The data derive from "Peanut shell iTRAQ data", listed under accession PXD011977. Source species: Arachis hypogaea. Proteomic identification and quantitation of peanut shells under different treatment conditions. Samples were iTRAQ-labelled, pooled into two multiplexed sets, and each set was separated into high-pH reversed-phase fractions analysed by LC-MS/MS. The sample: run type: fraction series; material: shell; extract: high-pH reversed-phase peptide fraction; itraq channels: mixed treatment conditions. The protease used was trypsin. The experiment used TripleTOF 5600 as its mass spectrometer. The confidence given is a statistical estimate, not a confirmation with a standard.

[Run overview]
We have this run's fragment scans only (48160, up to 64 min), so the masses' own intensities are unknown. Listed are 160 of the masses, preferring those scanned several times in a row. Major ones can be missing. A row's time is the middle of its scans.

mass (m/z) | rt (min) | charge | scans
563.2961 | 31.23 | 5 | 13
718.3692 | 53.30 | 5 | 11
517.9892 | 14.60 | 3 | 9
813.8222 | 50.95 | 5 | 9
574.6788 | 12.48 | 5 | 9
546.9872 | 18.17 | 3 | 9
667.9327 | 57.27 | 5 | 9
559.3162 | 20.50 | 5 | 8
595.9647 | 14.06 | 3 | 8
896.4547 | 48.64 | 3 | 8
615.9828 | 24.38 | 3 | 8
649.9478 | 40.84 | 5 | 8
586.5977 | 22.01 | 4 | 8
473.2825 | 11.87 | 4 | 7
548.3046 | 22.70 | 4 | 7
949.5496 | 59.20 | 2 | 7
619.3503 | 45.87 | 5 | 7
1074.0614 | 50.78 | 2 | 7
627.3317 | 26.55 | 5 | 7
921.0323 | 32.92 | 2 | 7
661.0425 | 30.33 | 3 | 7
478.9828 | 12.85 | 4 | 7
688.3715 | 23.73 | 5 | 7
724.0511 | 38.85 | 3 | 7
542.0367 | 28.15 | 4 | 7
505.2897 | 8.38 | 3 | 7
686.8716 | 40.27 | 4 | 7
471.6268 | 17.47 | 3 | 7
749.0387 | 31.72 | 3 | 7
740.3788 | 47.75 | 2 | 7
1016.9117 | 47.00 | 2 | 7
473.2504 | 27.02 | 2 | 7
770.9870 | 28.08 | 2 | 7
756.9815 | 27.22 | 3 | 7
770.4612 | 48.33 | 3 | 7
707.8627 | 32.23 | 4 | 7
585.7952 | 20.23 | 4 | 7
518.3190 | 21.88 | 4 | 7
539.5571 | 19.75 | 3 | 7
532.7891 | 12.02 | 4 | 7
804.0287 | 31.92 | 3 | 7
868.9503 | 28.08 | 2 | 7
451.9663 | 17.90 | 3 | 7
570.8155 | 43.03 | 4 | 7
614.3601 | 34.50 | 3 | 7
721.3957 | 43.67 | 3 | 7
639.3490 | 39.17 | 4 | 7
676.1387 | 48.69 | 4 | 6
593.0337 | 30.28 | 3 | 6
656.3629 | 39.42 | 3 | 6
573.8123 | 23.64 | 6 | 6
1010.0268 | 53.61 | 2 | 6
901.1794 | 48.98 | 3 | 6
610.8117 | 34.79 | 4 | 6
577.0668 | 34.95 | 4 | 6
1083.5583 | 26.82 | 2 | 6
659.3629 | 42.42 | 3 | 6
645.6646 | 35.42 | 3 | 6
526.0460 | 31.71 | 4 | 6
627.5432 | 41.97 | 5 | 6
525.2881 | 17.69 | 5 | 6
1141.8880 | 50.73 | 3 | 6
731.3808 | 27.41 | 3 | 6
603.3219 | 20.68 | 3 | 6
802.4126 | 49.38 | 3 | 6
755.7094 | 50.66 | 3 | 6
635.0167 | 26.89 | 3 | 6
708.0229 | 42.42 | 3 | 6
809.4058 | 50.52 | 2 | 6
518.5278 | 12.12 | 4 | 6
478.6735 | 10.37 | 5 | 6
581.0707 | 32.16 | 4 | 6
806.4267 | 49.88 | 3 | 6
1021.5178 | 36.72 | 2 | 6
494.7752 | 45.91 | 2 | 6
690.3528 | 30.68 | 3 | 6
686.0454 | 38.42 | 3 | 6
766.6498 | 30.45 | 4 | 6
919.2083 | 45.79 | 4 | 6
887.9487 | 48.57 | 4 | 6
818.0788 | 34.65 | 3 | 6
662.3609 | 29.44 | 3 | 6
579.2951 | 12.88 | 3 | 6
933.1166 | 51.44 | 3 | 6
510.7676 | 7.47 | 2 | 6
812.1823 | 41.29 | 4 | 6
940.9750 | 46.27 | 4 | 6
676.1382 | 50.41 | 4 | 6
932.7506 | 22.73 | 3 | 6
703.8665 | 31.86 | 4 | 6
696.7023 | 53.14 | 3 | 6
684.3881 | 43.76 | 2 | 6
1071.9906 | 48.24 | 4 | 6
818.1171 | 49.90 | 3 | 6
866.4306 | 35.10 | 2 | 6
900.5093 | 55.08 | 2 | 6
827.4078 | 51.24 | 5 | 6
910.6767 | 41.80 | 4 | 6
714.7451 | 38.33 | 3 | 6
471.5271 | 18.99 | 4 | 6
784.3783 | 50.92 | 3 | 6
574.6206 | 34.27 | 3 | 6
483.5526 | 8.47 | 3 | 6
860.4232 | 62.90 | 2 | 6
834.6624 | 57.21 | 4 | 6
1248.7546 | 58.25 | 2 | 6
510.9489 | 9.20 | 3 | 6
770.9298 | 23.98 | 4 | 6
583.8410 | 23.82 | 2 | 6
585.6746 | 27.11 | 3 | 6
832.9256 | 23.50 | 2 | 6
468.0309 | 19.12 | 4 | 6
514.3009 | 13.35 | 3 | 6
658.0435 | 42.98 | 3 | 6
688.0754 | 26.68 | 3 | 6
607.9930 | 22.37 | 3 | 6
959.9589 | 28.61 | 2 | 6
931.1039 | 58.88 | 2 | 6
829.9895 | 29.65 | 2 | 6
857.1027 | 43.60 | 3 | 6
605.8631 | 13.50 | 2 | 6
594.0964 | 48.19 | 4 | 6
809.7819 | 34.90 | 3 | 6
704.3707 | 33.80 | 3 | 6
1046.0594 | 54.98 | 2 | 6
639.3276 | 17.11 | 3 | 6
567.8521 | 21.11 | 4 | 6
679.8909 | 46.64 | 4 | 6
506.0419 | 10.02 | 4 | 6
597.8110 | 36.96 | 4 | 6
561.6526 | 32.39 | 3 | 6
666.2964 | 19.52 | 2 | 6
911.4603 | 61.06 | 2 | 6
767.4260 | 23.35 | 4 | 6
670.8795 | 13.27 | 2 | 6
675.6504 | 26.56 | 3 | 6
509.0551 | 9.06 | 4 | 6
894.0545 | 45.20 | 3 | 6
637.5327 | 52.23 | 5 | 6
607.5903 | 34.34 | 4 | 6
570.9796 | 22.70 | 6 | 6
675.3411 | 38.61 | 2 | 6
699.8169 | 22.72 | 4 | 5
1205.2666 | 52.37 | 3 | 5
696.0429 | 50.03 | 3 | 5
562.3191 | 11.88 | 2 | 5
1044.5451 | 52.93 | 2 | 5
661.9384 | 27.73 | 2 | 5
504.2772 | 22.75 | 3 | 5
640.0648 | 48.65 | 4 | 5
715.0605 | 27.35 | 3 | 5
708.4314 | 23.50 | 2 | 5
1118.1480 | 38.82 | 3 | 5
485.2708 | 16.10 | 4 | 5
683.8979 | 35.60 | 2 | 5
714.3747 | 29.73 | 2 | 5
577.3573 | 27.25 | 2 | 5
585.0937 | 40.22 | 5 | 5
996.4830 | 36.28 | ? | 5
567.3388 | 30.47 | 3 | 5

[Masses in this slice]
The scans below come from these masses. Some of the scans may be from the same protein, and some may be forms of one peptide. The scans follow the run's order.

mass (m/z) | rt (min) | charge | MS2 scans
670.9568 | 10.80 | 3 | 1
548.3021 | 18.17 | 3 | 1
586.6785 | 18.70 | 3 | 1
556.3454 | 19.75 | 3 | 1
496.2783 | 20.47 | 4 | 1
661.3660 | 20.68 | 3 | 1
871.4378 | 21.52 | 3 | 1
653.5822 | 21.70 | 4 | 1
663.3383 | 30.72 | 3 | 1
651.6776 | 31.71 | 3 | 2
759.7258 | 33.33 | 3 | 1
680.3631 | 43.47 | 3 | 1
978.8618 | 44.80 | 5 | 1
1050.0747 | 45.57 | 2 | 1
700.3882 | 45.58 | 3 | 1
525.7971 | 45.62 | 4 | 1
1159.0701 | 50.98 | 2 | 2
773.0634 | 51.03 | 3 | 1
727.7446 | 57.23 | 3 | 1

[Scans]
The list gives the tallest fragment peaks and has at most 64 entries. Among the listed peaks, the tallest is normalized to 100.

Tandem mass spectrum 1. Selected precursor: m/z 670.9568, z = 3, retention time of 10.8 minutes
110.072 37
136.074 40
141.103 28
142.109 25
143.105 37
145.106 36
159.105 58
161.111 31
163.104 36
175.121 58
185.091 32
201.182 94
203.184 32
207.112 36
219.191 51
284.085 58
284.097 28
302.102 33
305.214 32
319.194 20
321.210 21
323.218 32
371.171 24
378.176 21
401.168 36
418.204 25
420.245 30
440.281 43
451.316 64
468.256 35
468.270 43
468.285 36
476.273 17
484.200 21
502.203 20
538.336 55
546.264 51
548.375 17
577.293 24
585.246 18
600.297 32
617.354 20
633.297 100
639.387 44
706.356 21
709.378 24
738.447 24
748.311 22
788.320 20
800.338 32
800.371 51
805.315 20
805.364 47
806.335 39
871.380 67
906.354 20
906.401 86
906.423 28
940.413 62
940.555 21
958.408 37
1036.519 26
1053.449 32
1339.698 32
Possible peptides:
1. [+304.2054]-YC[+57.0215]DGASFTGDSQNER, probability 0.99
Protein: Pectin acetylesterase (Ahy_B01g056319, A0A445AYI6)
Identified fragments: 633.297 = y5; 906.401 = y8; 871.380 = b5; 940.413 = b6-H2O; 175.121 = y1; 546.264 = y4; 440.281 = a1; 468.270 = b1; 136.074 = Y immonium; 958.408 = b6; 401.168 = y3-NH3; 600.297 = a2; 305.214 = cleaved tag; 800.338 = b4; 1053.449 = y9; 418.204 = y3; 748.311 = y6; 788.320 = y7-NH3

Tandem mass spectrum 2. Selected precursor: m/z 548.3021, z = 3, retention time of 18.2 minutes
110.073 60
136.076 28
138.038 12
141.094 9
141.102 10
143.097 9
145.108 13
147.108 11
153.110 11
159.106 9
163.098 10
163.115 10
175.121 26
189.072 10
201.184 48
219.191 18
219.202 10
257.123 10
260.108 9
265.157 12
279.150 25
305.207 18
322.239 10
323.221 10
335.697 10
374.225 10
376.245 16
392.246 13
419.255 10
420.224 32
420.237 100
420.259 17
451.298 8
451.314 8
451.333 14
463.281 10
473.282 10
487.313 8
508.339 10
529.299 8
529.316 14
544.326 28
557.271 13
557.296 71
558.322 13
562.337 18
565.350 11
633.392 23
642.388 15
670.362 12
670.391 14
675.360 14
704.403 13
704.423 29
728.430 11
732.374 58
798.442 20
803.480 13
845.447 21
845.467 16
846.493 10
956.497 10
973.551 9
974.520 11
Possible peptides:
1. [+304.2054]-DHIQIGMAANLR, probability 0.99
Protein: Pullulanase 1 (Ahy_B09g098538, A0A444XRJ1)
Identified fragments: 420.237 = b1; 557.296 = b2; 110.073 = H immonium; 732.374 = y7; 544.326 = y5; 175.121 = y1; 279.150 = b2(2+); 798.442 = b4; 845.467 = y8; 642.388 = a3; 670.391 = b3; 675.360 = y6; 392.246 = a1; 956.497 = y9-NH3; 335.697 = b3(2+); 473.282 = y4; 257.123 = internal AAN; 260.108 = internal GMA; 529.299 = a2

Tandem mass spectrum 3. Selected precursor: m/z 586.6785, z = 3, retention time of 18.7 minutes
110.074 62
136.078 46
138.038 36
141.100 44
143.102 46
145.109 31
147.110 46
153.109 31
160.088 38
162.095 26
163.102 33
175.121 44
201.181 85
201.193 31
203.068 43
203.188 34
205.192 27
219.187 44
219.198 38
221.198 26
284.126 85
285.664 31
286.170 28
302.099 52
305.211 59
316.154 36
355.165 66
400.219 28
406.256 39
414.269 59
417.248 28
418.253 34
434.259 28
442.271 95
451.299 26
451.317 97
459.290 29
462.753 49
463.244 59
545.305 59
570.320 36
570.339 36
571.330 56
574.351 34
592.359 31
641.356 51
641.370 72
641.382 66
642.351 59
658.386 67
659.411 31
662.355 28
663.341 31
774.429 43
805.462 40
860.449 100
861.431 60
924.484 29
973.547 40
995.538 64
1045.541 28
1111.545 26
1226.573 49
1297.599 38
Possible peptides:
1. [+304.2054]-TVSVNQFQVK[+304.2054], probability 0.90
Protein: Heat shock 70 kDa protein 17 (Ahy_A04g021571, A0A445DKT8)
Identified fragments: 451.317 = y1; 305.211 = cleaved tag; 805.462 = b5; 406.256 = b1; 574.351 = b3-H2O; 592.359 = b3

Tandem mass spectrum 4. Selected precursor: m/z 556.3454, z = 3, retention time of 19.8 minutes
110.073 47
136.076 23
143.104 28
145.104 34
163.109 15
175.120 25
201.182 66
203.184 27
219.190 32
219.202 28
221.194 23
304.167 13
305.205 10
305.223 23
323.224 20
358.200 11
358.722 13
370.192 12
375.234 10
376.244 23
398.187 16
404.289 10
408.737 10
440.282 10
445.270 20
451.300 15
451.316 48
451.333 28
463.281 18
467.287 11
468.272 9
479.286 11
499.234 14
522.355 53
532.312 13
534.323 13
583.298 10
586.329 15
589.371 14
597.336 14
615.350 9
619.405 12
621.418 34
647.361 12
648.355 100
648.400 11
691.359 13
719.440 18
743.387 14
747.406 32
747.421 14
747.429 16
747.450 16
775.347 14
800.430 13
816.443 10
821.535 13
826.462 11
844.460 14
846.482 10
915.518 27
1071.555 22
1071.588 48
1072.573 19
Possible peptides:
1. [+304.2054]-ASANVVSIVAK[+304.2054], probability 0.99
Protein: Importin N-terminal domain-containing protein (Ahy_B10g101403, A0A444WZK5)
Identified fragments: 648.355 = b4; 522.355 = y2; 451.316 = y1; 621.418 = y3; 915.518 = b7-H2O; 376.244 = b1; 445.270 = b2-H2O; 463.281 = b2; 747.429 = b5; 534.323 = b3; 821.535 = y5; 846.482 = b6

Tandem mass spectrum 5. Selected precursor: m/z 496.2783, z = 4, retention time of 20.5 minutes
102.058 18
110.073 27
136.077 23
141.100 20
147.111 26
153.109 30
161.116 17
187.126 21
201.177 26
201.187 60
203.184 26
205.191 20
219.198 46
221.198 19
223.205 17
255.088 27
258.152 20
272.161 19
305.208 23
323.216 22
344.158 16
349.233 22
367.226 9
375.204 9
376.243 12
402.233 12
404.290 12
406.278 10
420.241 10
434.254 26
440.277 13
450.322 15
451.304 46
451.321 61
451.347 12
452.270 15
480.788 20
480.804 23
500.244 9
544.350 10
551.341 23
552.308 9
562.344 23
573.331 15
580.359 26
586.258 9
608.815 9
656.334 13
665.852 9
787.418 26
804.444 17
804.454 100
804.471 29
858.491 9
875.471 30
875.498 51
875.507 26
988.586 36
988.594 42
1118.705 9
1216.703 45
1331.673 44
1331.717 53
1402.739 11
Possible peptides:
1. [+304.2054]-ERVDAILDDAEK[+304.2054], probability 0.99
Protein: Heat shock 70 kDa protein 17 (Ahy_A04g021571, A0A445DKT8)
Identified fragments: 804.454 = b4; 451.321 = y1; 1331.717 = b9; 875.498 = b5; 1216.703 = b8; 988.586 = b6; 434.254 = b1; 580.359 = y2; 787.418 = b4-NH3; 562.344 = y2-H2O; 551.341 = b7(2+); 573.331 = b2-NH3; 1402.739 = b10; 375.204 = y4-NH3(2+)

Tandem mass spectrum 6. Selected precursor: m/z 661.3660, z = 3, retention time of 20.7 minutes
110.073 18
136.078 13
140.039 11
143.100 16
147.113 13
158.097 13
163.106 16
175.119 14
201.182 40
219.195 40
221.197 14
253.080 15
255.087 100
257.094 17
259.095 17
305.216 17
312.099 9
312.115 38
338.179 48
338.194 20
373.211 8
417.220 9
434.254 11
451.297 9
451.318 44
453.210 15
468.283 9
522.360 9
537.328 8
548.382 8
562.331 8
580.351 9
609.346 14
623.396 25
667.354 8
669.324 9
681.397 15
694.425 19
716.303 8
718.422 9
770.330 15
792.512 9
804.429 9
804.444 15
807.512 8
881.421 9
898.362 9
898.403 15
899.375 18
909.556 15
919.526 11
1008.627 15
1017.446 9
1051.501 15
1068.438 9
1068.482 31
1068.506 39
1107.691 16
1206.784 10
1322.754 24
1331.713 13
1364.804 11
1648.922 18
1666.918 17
The same neutral mass as scan 5, at another charge and at about the same time. Shared peaks include scan 5's b1, b4, b9, y1 and y2.
Possible peptides:
1. [+304.2054]-ERVDAILDDAEK[+304.2054], probability 0.90
Protein: Heat shock 70 kDa protein 17 (Ahy_A04g021571, A0A445DKT8)
Identified fragments: 451.318 = y1; 804.444 = b4; 1331.713 = b9; 434.254 = b1; 580.351 = y2

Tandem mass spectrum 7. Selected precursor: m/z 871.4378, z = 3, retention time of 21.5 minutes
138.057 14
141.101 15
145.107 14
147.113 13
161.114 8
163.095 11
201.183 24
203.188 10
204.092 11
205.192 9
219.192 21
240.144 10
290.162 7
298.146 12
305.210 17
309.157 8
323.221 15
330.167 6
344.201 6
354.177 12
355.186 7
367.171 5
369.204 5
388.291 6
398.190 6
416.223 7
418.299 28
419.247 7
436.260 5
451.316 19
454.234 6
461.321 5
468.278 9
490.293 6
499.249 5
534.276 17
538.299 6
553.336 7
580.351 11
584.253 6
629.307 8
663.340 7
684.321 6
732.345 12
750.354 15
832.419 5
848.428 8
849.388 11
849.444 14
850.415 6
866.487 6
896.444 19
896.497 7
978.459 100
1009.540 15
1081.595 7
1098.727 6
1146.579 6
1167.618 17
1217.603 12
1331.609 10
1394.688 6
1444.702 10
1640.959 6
Possible peptides:
1. [+304.2054]-NDESVEPAANLSALSNDEK[+304.2054] as its M+1 isotope, probability 0.98
Protein: Uncharacterized protein (Ahy_A04g018106, A0A445DCW0)
Identified fragments: 978.459 = b6; 451.316 = y1; 896.444 = y5; 534.276 = b2; 305.210 = cleaved tag; 1167.618 = y8; 1009.540 = y6; 750.354 = b4; 354.177 = internal PAAN; 732.345 = b4-H2O; 1217.603 = b9; 580.351 = y2; 1331.609 = b10; 1444.702 = b11; 419.247 = b1; 1146.579 = b8

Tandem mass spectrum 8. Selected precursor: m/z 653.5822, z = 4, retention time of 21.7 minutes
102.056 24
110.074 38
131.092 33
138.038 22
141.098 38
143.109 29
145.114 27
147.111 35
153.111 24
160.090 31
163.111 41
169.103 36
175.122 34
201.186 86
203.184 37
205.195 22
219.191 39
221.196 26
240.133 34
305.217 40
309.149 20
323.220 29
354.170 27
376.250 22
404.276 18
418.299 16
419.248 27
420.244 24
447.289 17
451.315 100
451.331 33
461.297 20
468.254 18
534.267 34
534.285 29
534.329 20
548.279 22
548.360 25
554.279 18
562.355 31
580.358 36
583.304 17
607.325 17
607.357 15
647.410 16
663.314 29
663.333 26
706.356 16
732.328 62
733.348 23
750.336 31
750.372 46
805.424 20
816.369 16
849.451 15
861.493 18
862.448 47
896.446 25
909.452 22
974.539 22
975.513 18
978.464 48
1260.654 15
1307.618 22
Possible peptides:
1. [+304.2054]-NDESVEPAANLSALSNDEK[+304.2054], probability 0.90
Protein: Uncharacterized protein (Ahy_A04g018106, A0A445DCW0)
Identified fragments: 451.315 = y1; 978.464 = b6; 750.372 = b4; 580.358 = y2; 562.355 = y2-H2O; 534.285 = b2; 419.248 = b1; 663.333 = b3; 896.446 = y5; 102.056 = E immonium

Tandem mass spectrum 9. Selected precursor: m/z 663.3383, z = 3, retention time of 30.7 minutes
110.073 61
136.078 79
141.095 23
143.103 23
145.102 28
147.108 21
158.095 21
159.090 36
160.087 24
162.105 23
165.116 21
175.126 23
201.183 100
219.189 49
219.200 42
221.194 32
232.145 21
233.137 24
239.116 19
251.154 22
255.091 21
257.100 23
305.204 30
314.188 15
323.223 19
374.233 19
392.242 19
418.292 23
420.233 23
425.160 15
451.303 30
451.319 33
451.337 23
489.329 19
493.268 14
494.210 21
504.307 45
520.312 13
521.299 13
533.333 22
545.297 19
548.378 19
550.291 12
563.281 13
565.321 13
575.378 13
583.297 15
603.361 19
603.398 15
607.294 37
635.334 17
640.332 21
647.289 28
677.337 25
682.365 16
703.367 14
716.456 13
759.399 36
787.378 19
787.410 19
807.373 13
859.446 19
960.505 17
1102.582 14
Possible peptides:
1. [+304.2054]-DYGFVTFATHEAAVR, probability 0.98
Protein: RRM domain-containing protein (Ahy_B09g095331, A0A444XDJ1)
Identified fragments: 136.078 = Y immonium; 110.073 = H immonium; 759.399 = a4; 420.233 = b1; 158.095 = y1-NH3; 640.332 = b3; 392.242 = a1; 787.378 = b4; 545.297 = y5; 682.365 = y6; 583.297 = b2; 703.367 = y13(2+); 1102.582 = y10

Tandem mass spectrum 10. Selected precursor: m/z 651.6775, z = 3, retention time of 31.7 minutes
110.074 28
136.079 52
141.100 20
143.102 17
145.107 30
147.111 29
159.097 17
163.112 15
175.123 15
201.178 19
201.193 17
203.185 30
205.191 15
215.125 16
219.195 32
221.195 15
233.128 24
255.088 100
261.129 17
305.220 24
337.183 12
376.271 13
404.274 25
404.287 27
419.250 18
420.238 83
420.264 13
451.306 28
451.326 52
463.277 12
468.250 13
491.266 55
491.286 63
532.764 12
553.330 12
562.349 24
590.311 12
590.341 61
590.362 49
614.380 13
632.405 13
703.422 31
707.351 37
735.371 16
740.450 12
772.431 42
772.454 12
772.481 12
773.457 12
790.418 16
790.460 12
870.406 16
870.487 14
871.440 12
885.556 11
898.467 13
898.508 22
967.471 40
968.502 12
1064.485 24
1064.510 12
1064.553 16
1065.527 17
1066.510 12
Possible peptides:
1. [+304.2054]-DAVISVPPYFGQAER, probability 0.99
Protein: Heat shock 70 kDa protein 17 (Ahy_A04g021571, A0A445DKT8)
Identified fragments: 420.238 = b1; 491.286 = b2; 590.341 = b3; 967.471 = y8; 707.351 = y6; 703.422 = b4; 562.349 = a3; 870.406 = y7; 772.454 = b5-H2O; 1064.510 = y9; 463.277 = a2; 790.460 = b5; 532.764 = y9(2+)

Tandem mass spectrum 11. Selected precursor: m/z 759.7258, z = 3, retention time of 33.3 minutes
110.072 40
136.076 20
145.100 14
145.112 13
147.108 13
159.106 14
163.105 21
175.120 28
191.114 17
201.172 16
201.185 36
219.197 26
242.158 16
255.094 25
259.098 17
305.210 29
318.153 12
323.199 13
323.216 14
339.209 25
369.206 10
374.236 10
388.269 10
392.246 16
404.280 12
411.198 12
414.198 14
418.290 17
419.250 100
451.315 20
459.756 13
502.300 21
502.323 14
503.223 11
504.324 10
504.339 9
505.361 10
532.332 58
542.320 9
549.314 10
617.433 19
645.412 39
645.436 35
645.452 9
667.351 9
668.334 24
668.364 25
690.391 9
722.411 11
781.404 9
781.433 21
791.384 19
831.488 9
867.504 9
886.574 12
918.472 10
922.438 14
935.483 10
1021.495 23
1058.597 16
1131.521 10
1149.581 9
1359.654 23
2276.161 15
Possible peptides:
1. [+304.2054]-SFELHPIQVMSSDDLVR, probability 0.99
Protein: Pullulanase 1 (Ahy_B09g098538, A0A444XRJ1)
Identified fragments: 110.072 = H immonium; 175.120 = y1; 668.364 = b3; 1021.495 = y9; 781.433 = b4; 502.300 = y4; 791.384 = y7; 392.246 = b1; 922.438 = y8; 459.756 = b5(2+)

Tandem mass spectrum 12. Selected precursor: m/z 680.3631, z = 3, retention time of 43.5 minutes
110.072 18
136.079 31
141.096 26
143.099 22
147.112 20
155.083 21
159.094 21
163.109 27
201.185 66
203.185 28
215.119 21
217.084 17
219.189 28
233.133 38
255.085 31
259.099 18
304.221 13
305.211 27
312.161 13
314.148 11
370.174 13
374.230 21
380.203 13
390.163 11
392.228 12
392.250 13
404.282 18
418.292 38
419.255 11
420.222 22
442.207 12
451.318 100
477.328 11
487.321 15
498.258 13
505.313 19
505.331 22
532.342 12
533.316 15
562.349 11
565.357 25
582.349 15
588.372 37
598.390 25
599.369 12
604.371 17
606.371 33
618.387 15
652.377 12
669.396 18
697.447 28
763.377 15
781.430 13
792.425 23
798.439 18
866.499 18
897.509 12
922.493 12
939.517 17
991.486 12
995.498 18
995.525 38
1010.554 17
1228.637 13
Possible peptides:
1. [+304.2054]-SLTPYEFVESMK[+304.2054], probability 0.99
Protein: ATP citrate synthase (Ahy_B01g055527, A0A445AWL1)
Identified fragments: 451.318 = y1; 995.525 = b6; 588.372 = b3-H2O; 606.371 = b3; 136.079 = Y immonium; 505.331 = b2; 866.499 = b5; 798.439 = y4; 669.396 = y3; 582.349 = y2; 487.321 = b2-H2O; 392.250 = b1; 652.377 = y3-NH3; 897.509 = y5; 477.328 = a2

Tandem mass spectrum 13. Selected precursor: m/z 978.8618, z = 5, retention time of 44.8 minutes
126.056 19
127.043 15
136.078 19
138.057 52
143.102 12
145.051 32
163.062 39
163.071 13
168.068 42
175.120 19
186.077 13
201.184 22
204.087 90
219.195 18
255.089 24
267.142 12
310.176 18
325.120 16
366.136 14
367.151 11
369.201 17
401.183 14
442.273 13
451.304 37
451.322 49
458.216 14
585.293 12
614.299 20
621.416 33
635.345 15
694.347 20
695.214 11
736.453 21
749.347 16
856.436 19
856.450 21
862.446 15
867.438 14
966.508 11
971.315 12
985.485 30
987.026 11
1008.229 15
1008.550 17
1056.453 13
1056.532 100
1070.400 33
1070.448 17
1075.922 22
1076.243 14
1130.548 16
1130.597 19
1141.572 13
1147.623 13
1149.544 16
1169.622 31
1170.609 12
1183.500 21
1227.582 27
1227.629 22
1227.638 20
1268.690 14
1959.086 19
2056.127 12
Possible peptides:
1. [+304.2054]-HLDADEAIVLGAALHAANLSDGIK[+304.2054] with an N-glycan of about 1867 Da, composition not settled, taking the precursor as the M+1 isotope peak, probability 0.90
Protein: Heat shock 70 kDa protein 17 (Ahy_A04g021571, A0A445DKT8)
Identified fragments: 1056.532 = b7; 204.087 = HexNAc; 138.057 = HexNAc fragment; 451.322 = y1; 168.068 = HexNAc-2H2O; 621.416 = y3; 1169.622 = b8; 985.485 = b6; 1075.922 = Y1(3+); 856.450 = b5; 736.453 = y4; 1008.229 = Y0(3+); 1268.690 = b9; 366.136 = HexHexNAc; 442.273 = b1; 186.077 = HexNAc-H2O; 987.026 = b17(2+)

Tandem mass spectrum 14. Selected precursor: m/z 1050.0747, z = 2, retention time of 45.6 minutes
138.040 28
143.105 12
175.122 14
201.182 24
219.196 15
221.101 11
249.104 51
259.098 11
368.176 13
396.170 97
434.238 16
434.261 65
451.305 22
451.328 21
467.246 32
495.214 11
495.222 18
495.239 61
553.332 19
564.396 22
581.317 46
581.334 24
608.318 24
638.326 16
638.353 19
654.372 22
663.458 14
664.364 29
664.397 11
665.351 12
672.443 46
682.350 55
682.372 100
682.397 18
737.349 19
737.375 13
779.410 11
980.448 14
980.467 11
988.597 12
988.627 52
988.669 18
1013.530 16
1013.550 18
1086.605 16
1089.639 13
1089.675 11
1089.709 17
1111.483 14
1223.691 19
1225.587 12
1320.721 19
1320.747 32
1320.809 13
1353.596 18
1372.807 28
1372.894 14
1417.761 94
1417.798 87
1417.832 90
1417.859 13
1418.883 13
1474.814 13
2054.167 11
Possible peptides:
1. [+304.2054]-EFTPPPIPEDLSIAIR, probability 0.99
Protein: ATP citrate synthase (Ahy_B01g055527, A0A445AWL1)
Identified fragments: 682.372 = b3; 1417.798 = y13; 434.261 = b1; 581.317 = b2; 672.443 = y6; 1320.747 = y12; 664.364 = b3-H2O; 654.372 = a3; 1223.691 = y11; 553.332 = a2; 1013.550 = y9; 1086.605 = b7; 175.122 = y1; 665.351 = internal PIPEDL; 779.410 = b4

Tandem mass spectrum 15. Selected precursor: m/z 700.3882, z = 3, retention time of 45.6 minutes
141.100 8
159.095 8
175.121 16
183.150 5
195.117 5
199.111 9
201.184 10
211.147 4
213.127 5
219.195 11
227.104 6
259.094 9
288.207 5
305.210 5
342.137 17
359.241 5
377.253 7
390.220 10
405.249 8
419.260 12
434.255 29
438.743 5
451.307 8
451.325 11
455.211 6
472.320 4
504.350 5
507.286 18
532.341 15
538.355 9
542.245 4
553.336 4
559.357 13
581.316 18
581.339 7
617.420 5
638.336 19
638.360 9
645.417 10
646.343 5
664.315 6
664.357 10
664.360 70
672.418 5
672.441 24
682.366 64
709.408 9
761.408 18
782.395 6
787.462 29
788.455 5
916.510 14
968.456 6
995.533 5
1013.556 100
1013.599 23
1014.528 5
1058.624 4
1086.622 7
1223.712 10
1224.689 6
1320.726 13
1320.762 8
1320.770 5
The same neutral mass as scan 14, in a different charge state and at about the same time. Recurring here: scan 14's b2, b3, b7, y1, y6, y9, y11 and y12.
Possible peptides:
1. [+304.2054]-EFTPPPIPEDLSIAIR, probability 0.99
Protein: ATP citrate synthase (Ahy_B01g055527, A0A445AWL1)
Identified fragments: 1013.556 = y9; 664.360 = b3-H2O; 682.366 = b3; 434.255 = b1; 787.462 = y7; 672.441 = y6; 507.286 = y9(2+); 581.316 = b2; 761.408 = b4-H2O; 175.121 = y1; 916.510 = y8; 559.357 = y5; 1223.712 = y11; 709.408 = y13(2+); 405.249 = internal PPPI; 1320.762 = y12; 1086.622 = b7; 455.211 = internal IPED; 227.104 = internal PE; 359.241 = y3; 288.207 = y2; 995.533 = y9-H2O; 472.320 = y4; 542.245 = internal PEDLS; 553.336 = a2; 1058.624 = a7

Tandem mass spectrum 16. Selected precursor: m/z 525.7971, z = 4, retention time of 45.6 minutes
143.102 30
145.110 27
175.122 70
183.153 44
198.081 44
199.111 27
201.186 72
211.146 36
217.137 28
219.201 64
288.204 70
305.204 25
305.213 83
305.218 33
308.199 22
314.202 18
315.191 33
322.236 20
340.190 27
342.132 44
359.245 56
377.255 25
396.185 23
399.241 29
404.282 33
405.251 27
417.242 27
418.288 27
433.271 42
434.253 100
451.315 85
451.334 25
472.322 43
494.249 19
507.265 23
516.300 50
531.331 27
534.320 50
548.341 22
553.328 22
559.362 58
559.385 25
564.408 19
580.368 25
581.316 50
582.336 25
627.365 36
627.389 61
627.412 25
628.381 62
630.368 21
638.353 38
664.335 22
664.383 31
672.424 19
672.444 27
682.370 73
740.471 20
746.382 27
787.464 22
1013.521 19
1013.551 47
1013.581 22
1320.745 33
Possible peptides:
1. [+304.2054]-EFTPPPIPEDLSIAIR as its M+1 isotope, probability 0.99
Protein: ATP citrate synthase (Ahy_B01g055527, A0A445AWL1)
Identified fragments: 434.253 = b1; 305.213 = cleaved tag; 682.370 = b3; 175.122 = y1; 288.204 = y2; 559.362 = y5; 359.245 = y3; 581.316 = b2; 1013.551 = y9; 472.322 = y4; 1320.745 = y12; 405.251 = internal PPPI; 672.444 = y6; 787.464 = y7; 553.328 = a2

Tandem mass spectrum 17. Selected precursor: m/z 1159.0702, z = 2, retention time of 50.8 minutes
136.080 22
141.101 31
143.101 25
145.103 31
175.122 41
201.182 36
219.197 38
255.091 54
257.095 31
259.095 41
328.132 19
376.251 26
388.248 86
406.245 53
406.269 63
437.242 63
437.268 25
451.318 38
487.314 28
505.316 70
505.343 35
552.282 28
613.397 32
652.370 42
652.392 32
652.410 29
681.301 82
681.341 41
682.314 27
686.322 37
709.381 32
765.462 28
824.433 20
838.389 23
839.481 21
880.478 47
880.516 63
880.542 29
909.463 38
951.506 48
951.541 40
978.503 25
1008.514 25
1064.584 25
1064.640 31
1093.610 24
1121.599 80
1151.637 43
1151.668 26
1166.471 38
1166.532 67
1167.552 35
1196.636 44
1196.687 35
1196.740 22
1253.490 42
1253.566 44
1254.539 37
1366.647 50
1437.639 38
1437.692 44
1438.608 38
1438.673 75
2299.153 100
Possible peptides:
1. [+304.2054]-TVFIDALSPSWDEDYVR, probability 0.90
Protein: RRM domain-containing protein (Ahy_B09g095331, A0A444XDJ1)
Identified fragments: 1166.532 = y9; 406.269 = b1; 880.516 = b5; 1366.647 = y11; 1253.566 = y10; 175.122 = y1; 951.541 = b6; 1437.639 = y12; 505.343 = b2; 652.392 = b3; 1064.640 = b7; 487.314 = b2-H2O; 552.282 = y4; 1151.668 = b8

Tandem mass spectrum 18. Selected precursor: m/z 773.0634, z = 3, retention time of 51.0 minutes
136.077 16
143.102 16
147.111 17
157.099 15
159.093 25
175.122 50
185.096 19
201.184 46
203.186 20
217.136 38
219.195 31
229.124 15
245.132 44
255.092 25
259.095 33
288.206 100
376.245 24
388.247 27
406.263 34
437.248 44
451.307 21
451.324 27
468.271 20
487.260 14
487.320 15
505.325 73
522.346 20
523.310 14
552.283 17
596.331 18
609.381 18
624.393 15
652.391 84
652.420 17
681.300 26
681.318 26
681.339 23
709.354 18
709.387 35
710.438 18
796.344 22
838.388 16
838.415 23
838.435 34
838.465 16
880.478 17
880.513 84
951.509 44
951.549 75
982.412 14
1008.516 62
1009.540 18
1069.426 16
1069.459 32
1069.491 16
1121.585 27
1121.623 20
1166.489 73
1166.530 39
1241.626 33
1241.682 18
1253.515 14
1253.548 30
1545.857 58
The same neutral mass as scan 17, in a different charge state and at about the same time. Recurring here: scan 17's b1, b3, b5, b6, y1, y4, y9 and y10.
Possible peptides:
1. [+304.2054]-TVFIDALSPSWDEDYVR, probability 0.90
Protein: RRM domain-containing protein (Ahy_B09g095331, A0A444XDJ1)
Identified fragments: 880.513 = b5; 652.391 = b3; 951.549 = b6; 505.325 = b2; 175.122 = y1; 437.248 = y3; 1166.530 = y9; 406.263 = b1; 1069.459 = y8; 1253.548 = y10; 681.318 = y5; 159.093 = W immonium; 796.344 = y6; 552.283 = y4; 136.077 = Y immonium; 487.320 = b2-H2O; 624.393 = a3; 982.412 = y7
Another precursor seems to contribute: [+304.2054]-AFADELGIPFLETSAK[+304.2054]/3 at m/z 773.09, with 709.387 = b4; 710.438 = y4; 951.509 = b6; 1121.623 = b8

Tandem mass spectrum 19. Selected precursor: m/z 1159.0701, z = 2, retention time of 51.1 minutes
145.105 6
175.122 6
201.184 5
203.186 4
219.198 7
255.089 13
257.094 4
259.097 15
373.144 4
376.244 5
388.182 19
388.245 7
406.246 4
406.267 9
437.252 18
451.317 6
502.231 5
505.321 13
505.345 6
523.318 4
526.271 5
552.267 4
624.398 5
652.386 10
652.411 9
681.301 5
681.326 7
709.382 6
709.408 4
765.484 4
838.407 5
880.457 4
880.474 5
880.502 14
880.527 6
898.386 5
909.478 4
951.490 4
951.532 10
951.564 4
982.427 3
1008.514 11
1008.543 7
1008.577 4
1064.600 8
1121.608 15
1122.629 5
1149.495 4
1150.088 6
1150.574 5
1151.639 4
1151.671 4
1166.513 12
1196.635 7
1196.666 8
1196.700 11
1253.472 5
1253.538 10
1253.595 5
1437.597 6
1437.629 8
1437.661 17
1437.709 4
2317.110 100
The same precursor as scan 17 and at about the same time. Recurring here: that scan's b3, b5, b6, b8, y1, y9, y10 and y12.
Possible peptides:
1. [+304.2054]-TVFIDALSPSWDEDYVR, probability 0.99
Protein: RRM domain-containing protein (Ahy_B09g095331, A0A444XDJ1)
Identified fragments: 437.252 = y3; 1437.661 = y12; 880.502 = b5; 505.321 = b2; 1166.513 = y9; 1253.538 = y10; 652.386 = b3; 951.532 = b6; 406.267 = b1; 681.326 = y5; 175.122 = y1; 1150.088 = precursor-H2O(2+); 1150.574 = precursor-NH3(2+); 624.398 = a3; 1151.671 = b8; 552.267 = y4; 1149.495 = y9-NH3; 765.484 = b4; 982.427 = y7

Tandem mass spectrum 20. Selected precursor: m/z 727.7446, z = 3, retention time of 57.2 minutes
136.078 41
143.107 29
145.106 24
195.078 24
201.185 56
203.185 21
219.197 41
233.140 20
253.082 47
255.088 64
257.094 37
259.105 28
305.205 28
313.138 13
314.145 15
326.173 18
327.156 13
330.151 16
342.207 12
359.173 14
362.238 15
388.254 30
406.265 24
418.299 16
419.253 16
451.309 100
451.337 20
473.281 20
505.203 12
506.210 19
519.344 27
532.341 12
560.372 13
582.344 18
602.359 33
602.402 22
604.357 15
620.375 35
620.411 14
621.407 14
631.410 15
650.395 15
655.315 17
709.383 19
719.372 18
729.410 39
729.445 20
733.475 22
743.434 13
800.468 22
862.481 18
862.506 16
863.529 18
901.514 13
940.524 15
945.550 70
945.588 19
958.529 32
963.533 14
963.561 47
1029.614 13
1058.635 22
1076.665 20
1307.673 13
Possible peptides:
1. [+304.2054]-TLTLETLFGTAFMK[+304.2054], probability 0.99
Protein: Uncharacterized protein (Ahy_A04g018106, A0A445DCW0)
Identified fragments: 945.550 = b6-H2O; 963.561 = b6; 958.529 = y6; 519.344 = b2; 406.265 = b1; 733.475 = b4; 1058.635 = b7-H2O; 800.468 = y4; 1076.665 = b7; 862.506 = b5; 940.524 = y6-H2O; 901.514 = y5

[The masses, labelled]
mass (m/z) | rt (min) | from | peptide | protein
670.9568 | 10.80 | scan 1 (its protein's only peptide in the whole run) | [+304.2054]-YC[+57.0215]DGASFTGDSQNER | Pectin acetylesterase (A0A445AYI6) (rests on one peptide)
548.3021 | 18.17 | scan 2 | [+304.2054]-DHIQIGMAANLR | Pullulanase 1 (A0A444XRJ1)
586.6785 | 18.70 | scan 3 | [+304.2054]-TVSVNQFQVK[+304.2054] | Heat shock 70 kDa protein 17 (A0A445DKT8)
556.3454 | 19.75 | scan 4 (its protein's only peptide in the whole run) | [+304.2054]-ASANVVSIVAK[+304.2054] | Importin N-terminal domain-containing protein (A0A444WZK5) (rests on one peptide)
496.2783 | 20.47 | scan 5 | [+304.2054]-ERVDAILDDAEK[+304.2054] | Heat shock 70 kDa protein 17 (A0A445DKT8)
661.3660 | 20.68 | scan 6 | [+304.2054]-ERVDAILDDAEK[+304.2054] | Heat shock 70 kDa protein 17 (A0A445DKT8)
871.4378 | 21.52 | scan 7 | [+304.2054]-NDESVEPAANLSALSNDEK[+304.2054] as its M+1 isotope | Uncharacterized protein (A0A445DCW0)
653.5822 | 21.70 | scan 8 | [+304.2054]-NDESVEPAANLSALSNDEK[+304.2054] | Uncharacterized protein (A0A445DCW0)
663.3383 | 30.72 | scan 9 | [+304.2054]-DYGFVTFATHEAAVR | RRM domain-containing protein (A0A444XDJ1)
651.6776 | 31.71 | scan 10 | [+304.2054]-DAVISVPPYFGQAER | Heat shock 70 kDa protein 17 (A0A445DKT8)
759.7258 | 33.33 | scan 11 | [+304.2054]-SFELHPIQVMSSDDLVR | Pullulanase 1 (A0A444XRJ1)
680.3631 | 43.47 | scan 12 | [+304.2054]-SLTPYEFVESMK[+304.2054] | ATP citrate synthase (A0A445AWL1)
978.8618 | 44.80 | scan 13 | [+304.2054]-HLDADEAIVLGAALHAANLSDGIK[+304.2054] with an N-glycan of about 1867 Da, composition not settled, taking the precursor as the M+1 isotope peak | Heat shock 70 kDa protein 17 (A0A445DKT8)
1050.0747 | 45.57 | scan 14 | [+304.2054]-EFTPPPIPEDLSIAIR | ATP citrate synthase (A0A445AWL1)
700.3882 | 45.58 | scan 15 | [+304.2054]-EFTPPPIPEDLSIAIR | ATP citrate synthase (A0A445AWL1)
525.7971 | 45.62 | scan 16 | [+304.2054]-EFTPPPIPEDLSIAIR as its M+1 isotope | ATP citrate synthase (A0A445AWL1)
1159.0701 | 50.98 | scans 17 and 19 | [+304.2054]-TVFIDALSPSWDEDYVR | RRM domain-containing protein (A0A444XDJ1)
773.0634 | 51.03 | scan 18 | [+304.2054]-TVFIDALSPSWDEDYVR | RRM domain-containing protein (A0A444XDJ1)
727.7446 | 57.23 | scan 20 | [+304.2054]-TLTLETLFGTAFMK[+304.2054] | Uncharacterized protein (A0A445DCW0)

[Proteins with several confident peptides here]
- Scans 2 and 11: 2 peptides of Pullulanase 1 (Ahy_B09g098538, A0A444XRJ1). These scans cover residues 664-675 and 918-934 of its 961 residues.
- Scans 3, 5, 6, 10 and 13: 4 peptides of Heat shock 70 kDa protein 17 (Ahy_A04g021571, A0A445DKT8). These scans cover residues 167-181, 250-259, 403-426 and 776-787 of its 901 residues.
- Scans 7, 8 and 20: 2 peptides of Uncharacterized protein (Ahy_A04g018106, A0A445DCW0). These scans cover residues 265-283 and 652-665 of its 1033 residues.
- Scans 9, 17, 18 and 19: 2 peptides of RRM domain-containing protein (Ahy_B09g095331, A0A444XDJ1). These scans cover residues 408-424 and 449-463 of its 860 residues.
- Scans 12, 14, 15 and 16: 2 peptides of ATP citrate synthase (Ahy_B01g055527, A0A445AWL1). These scans cover residues 355-370 and 493-504 of its 635 residues.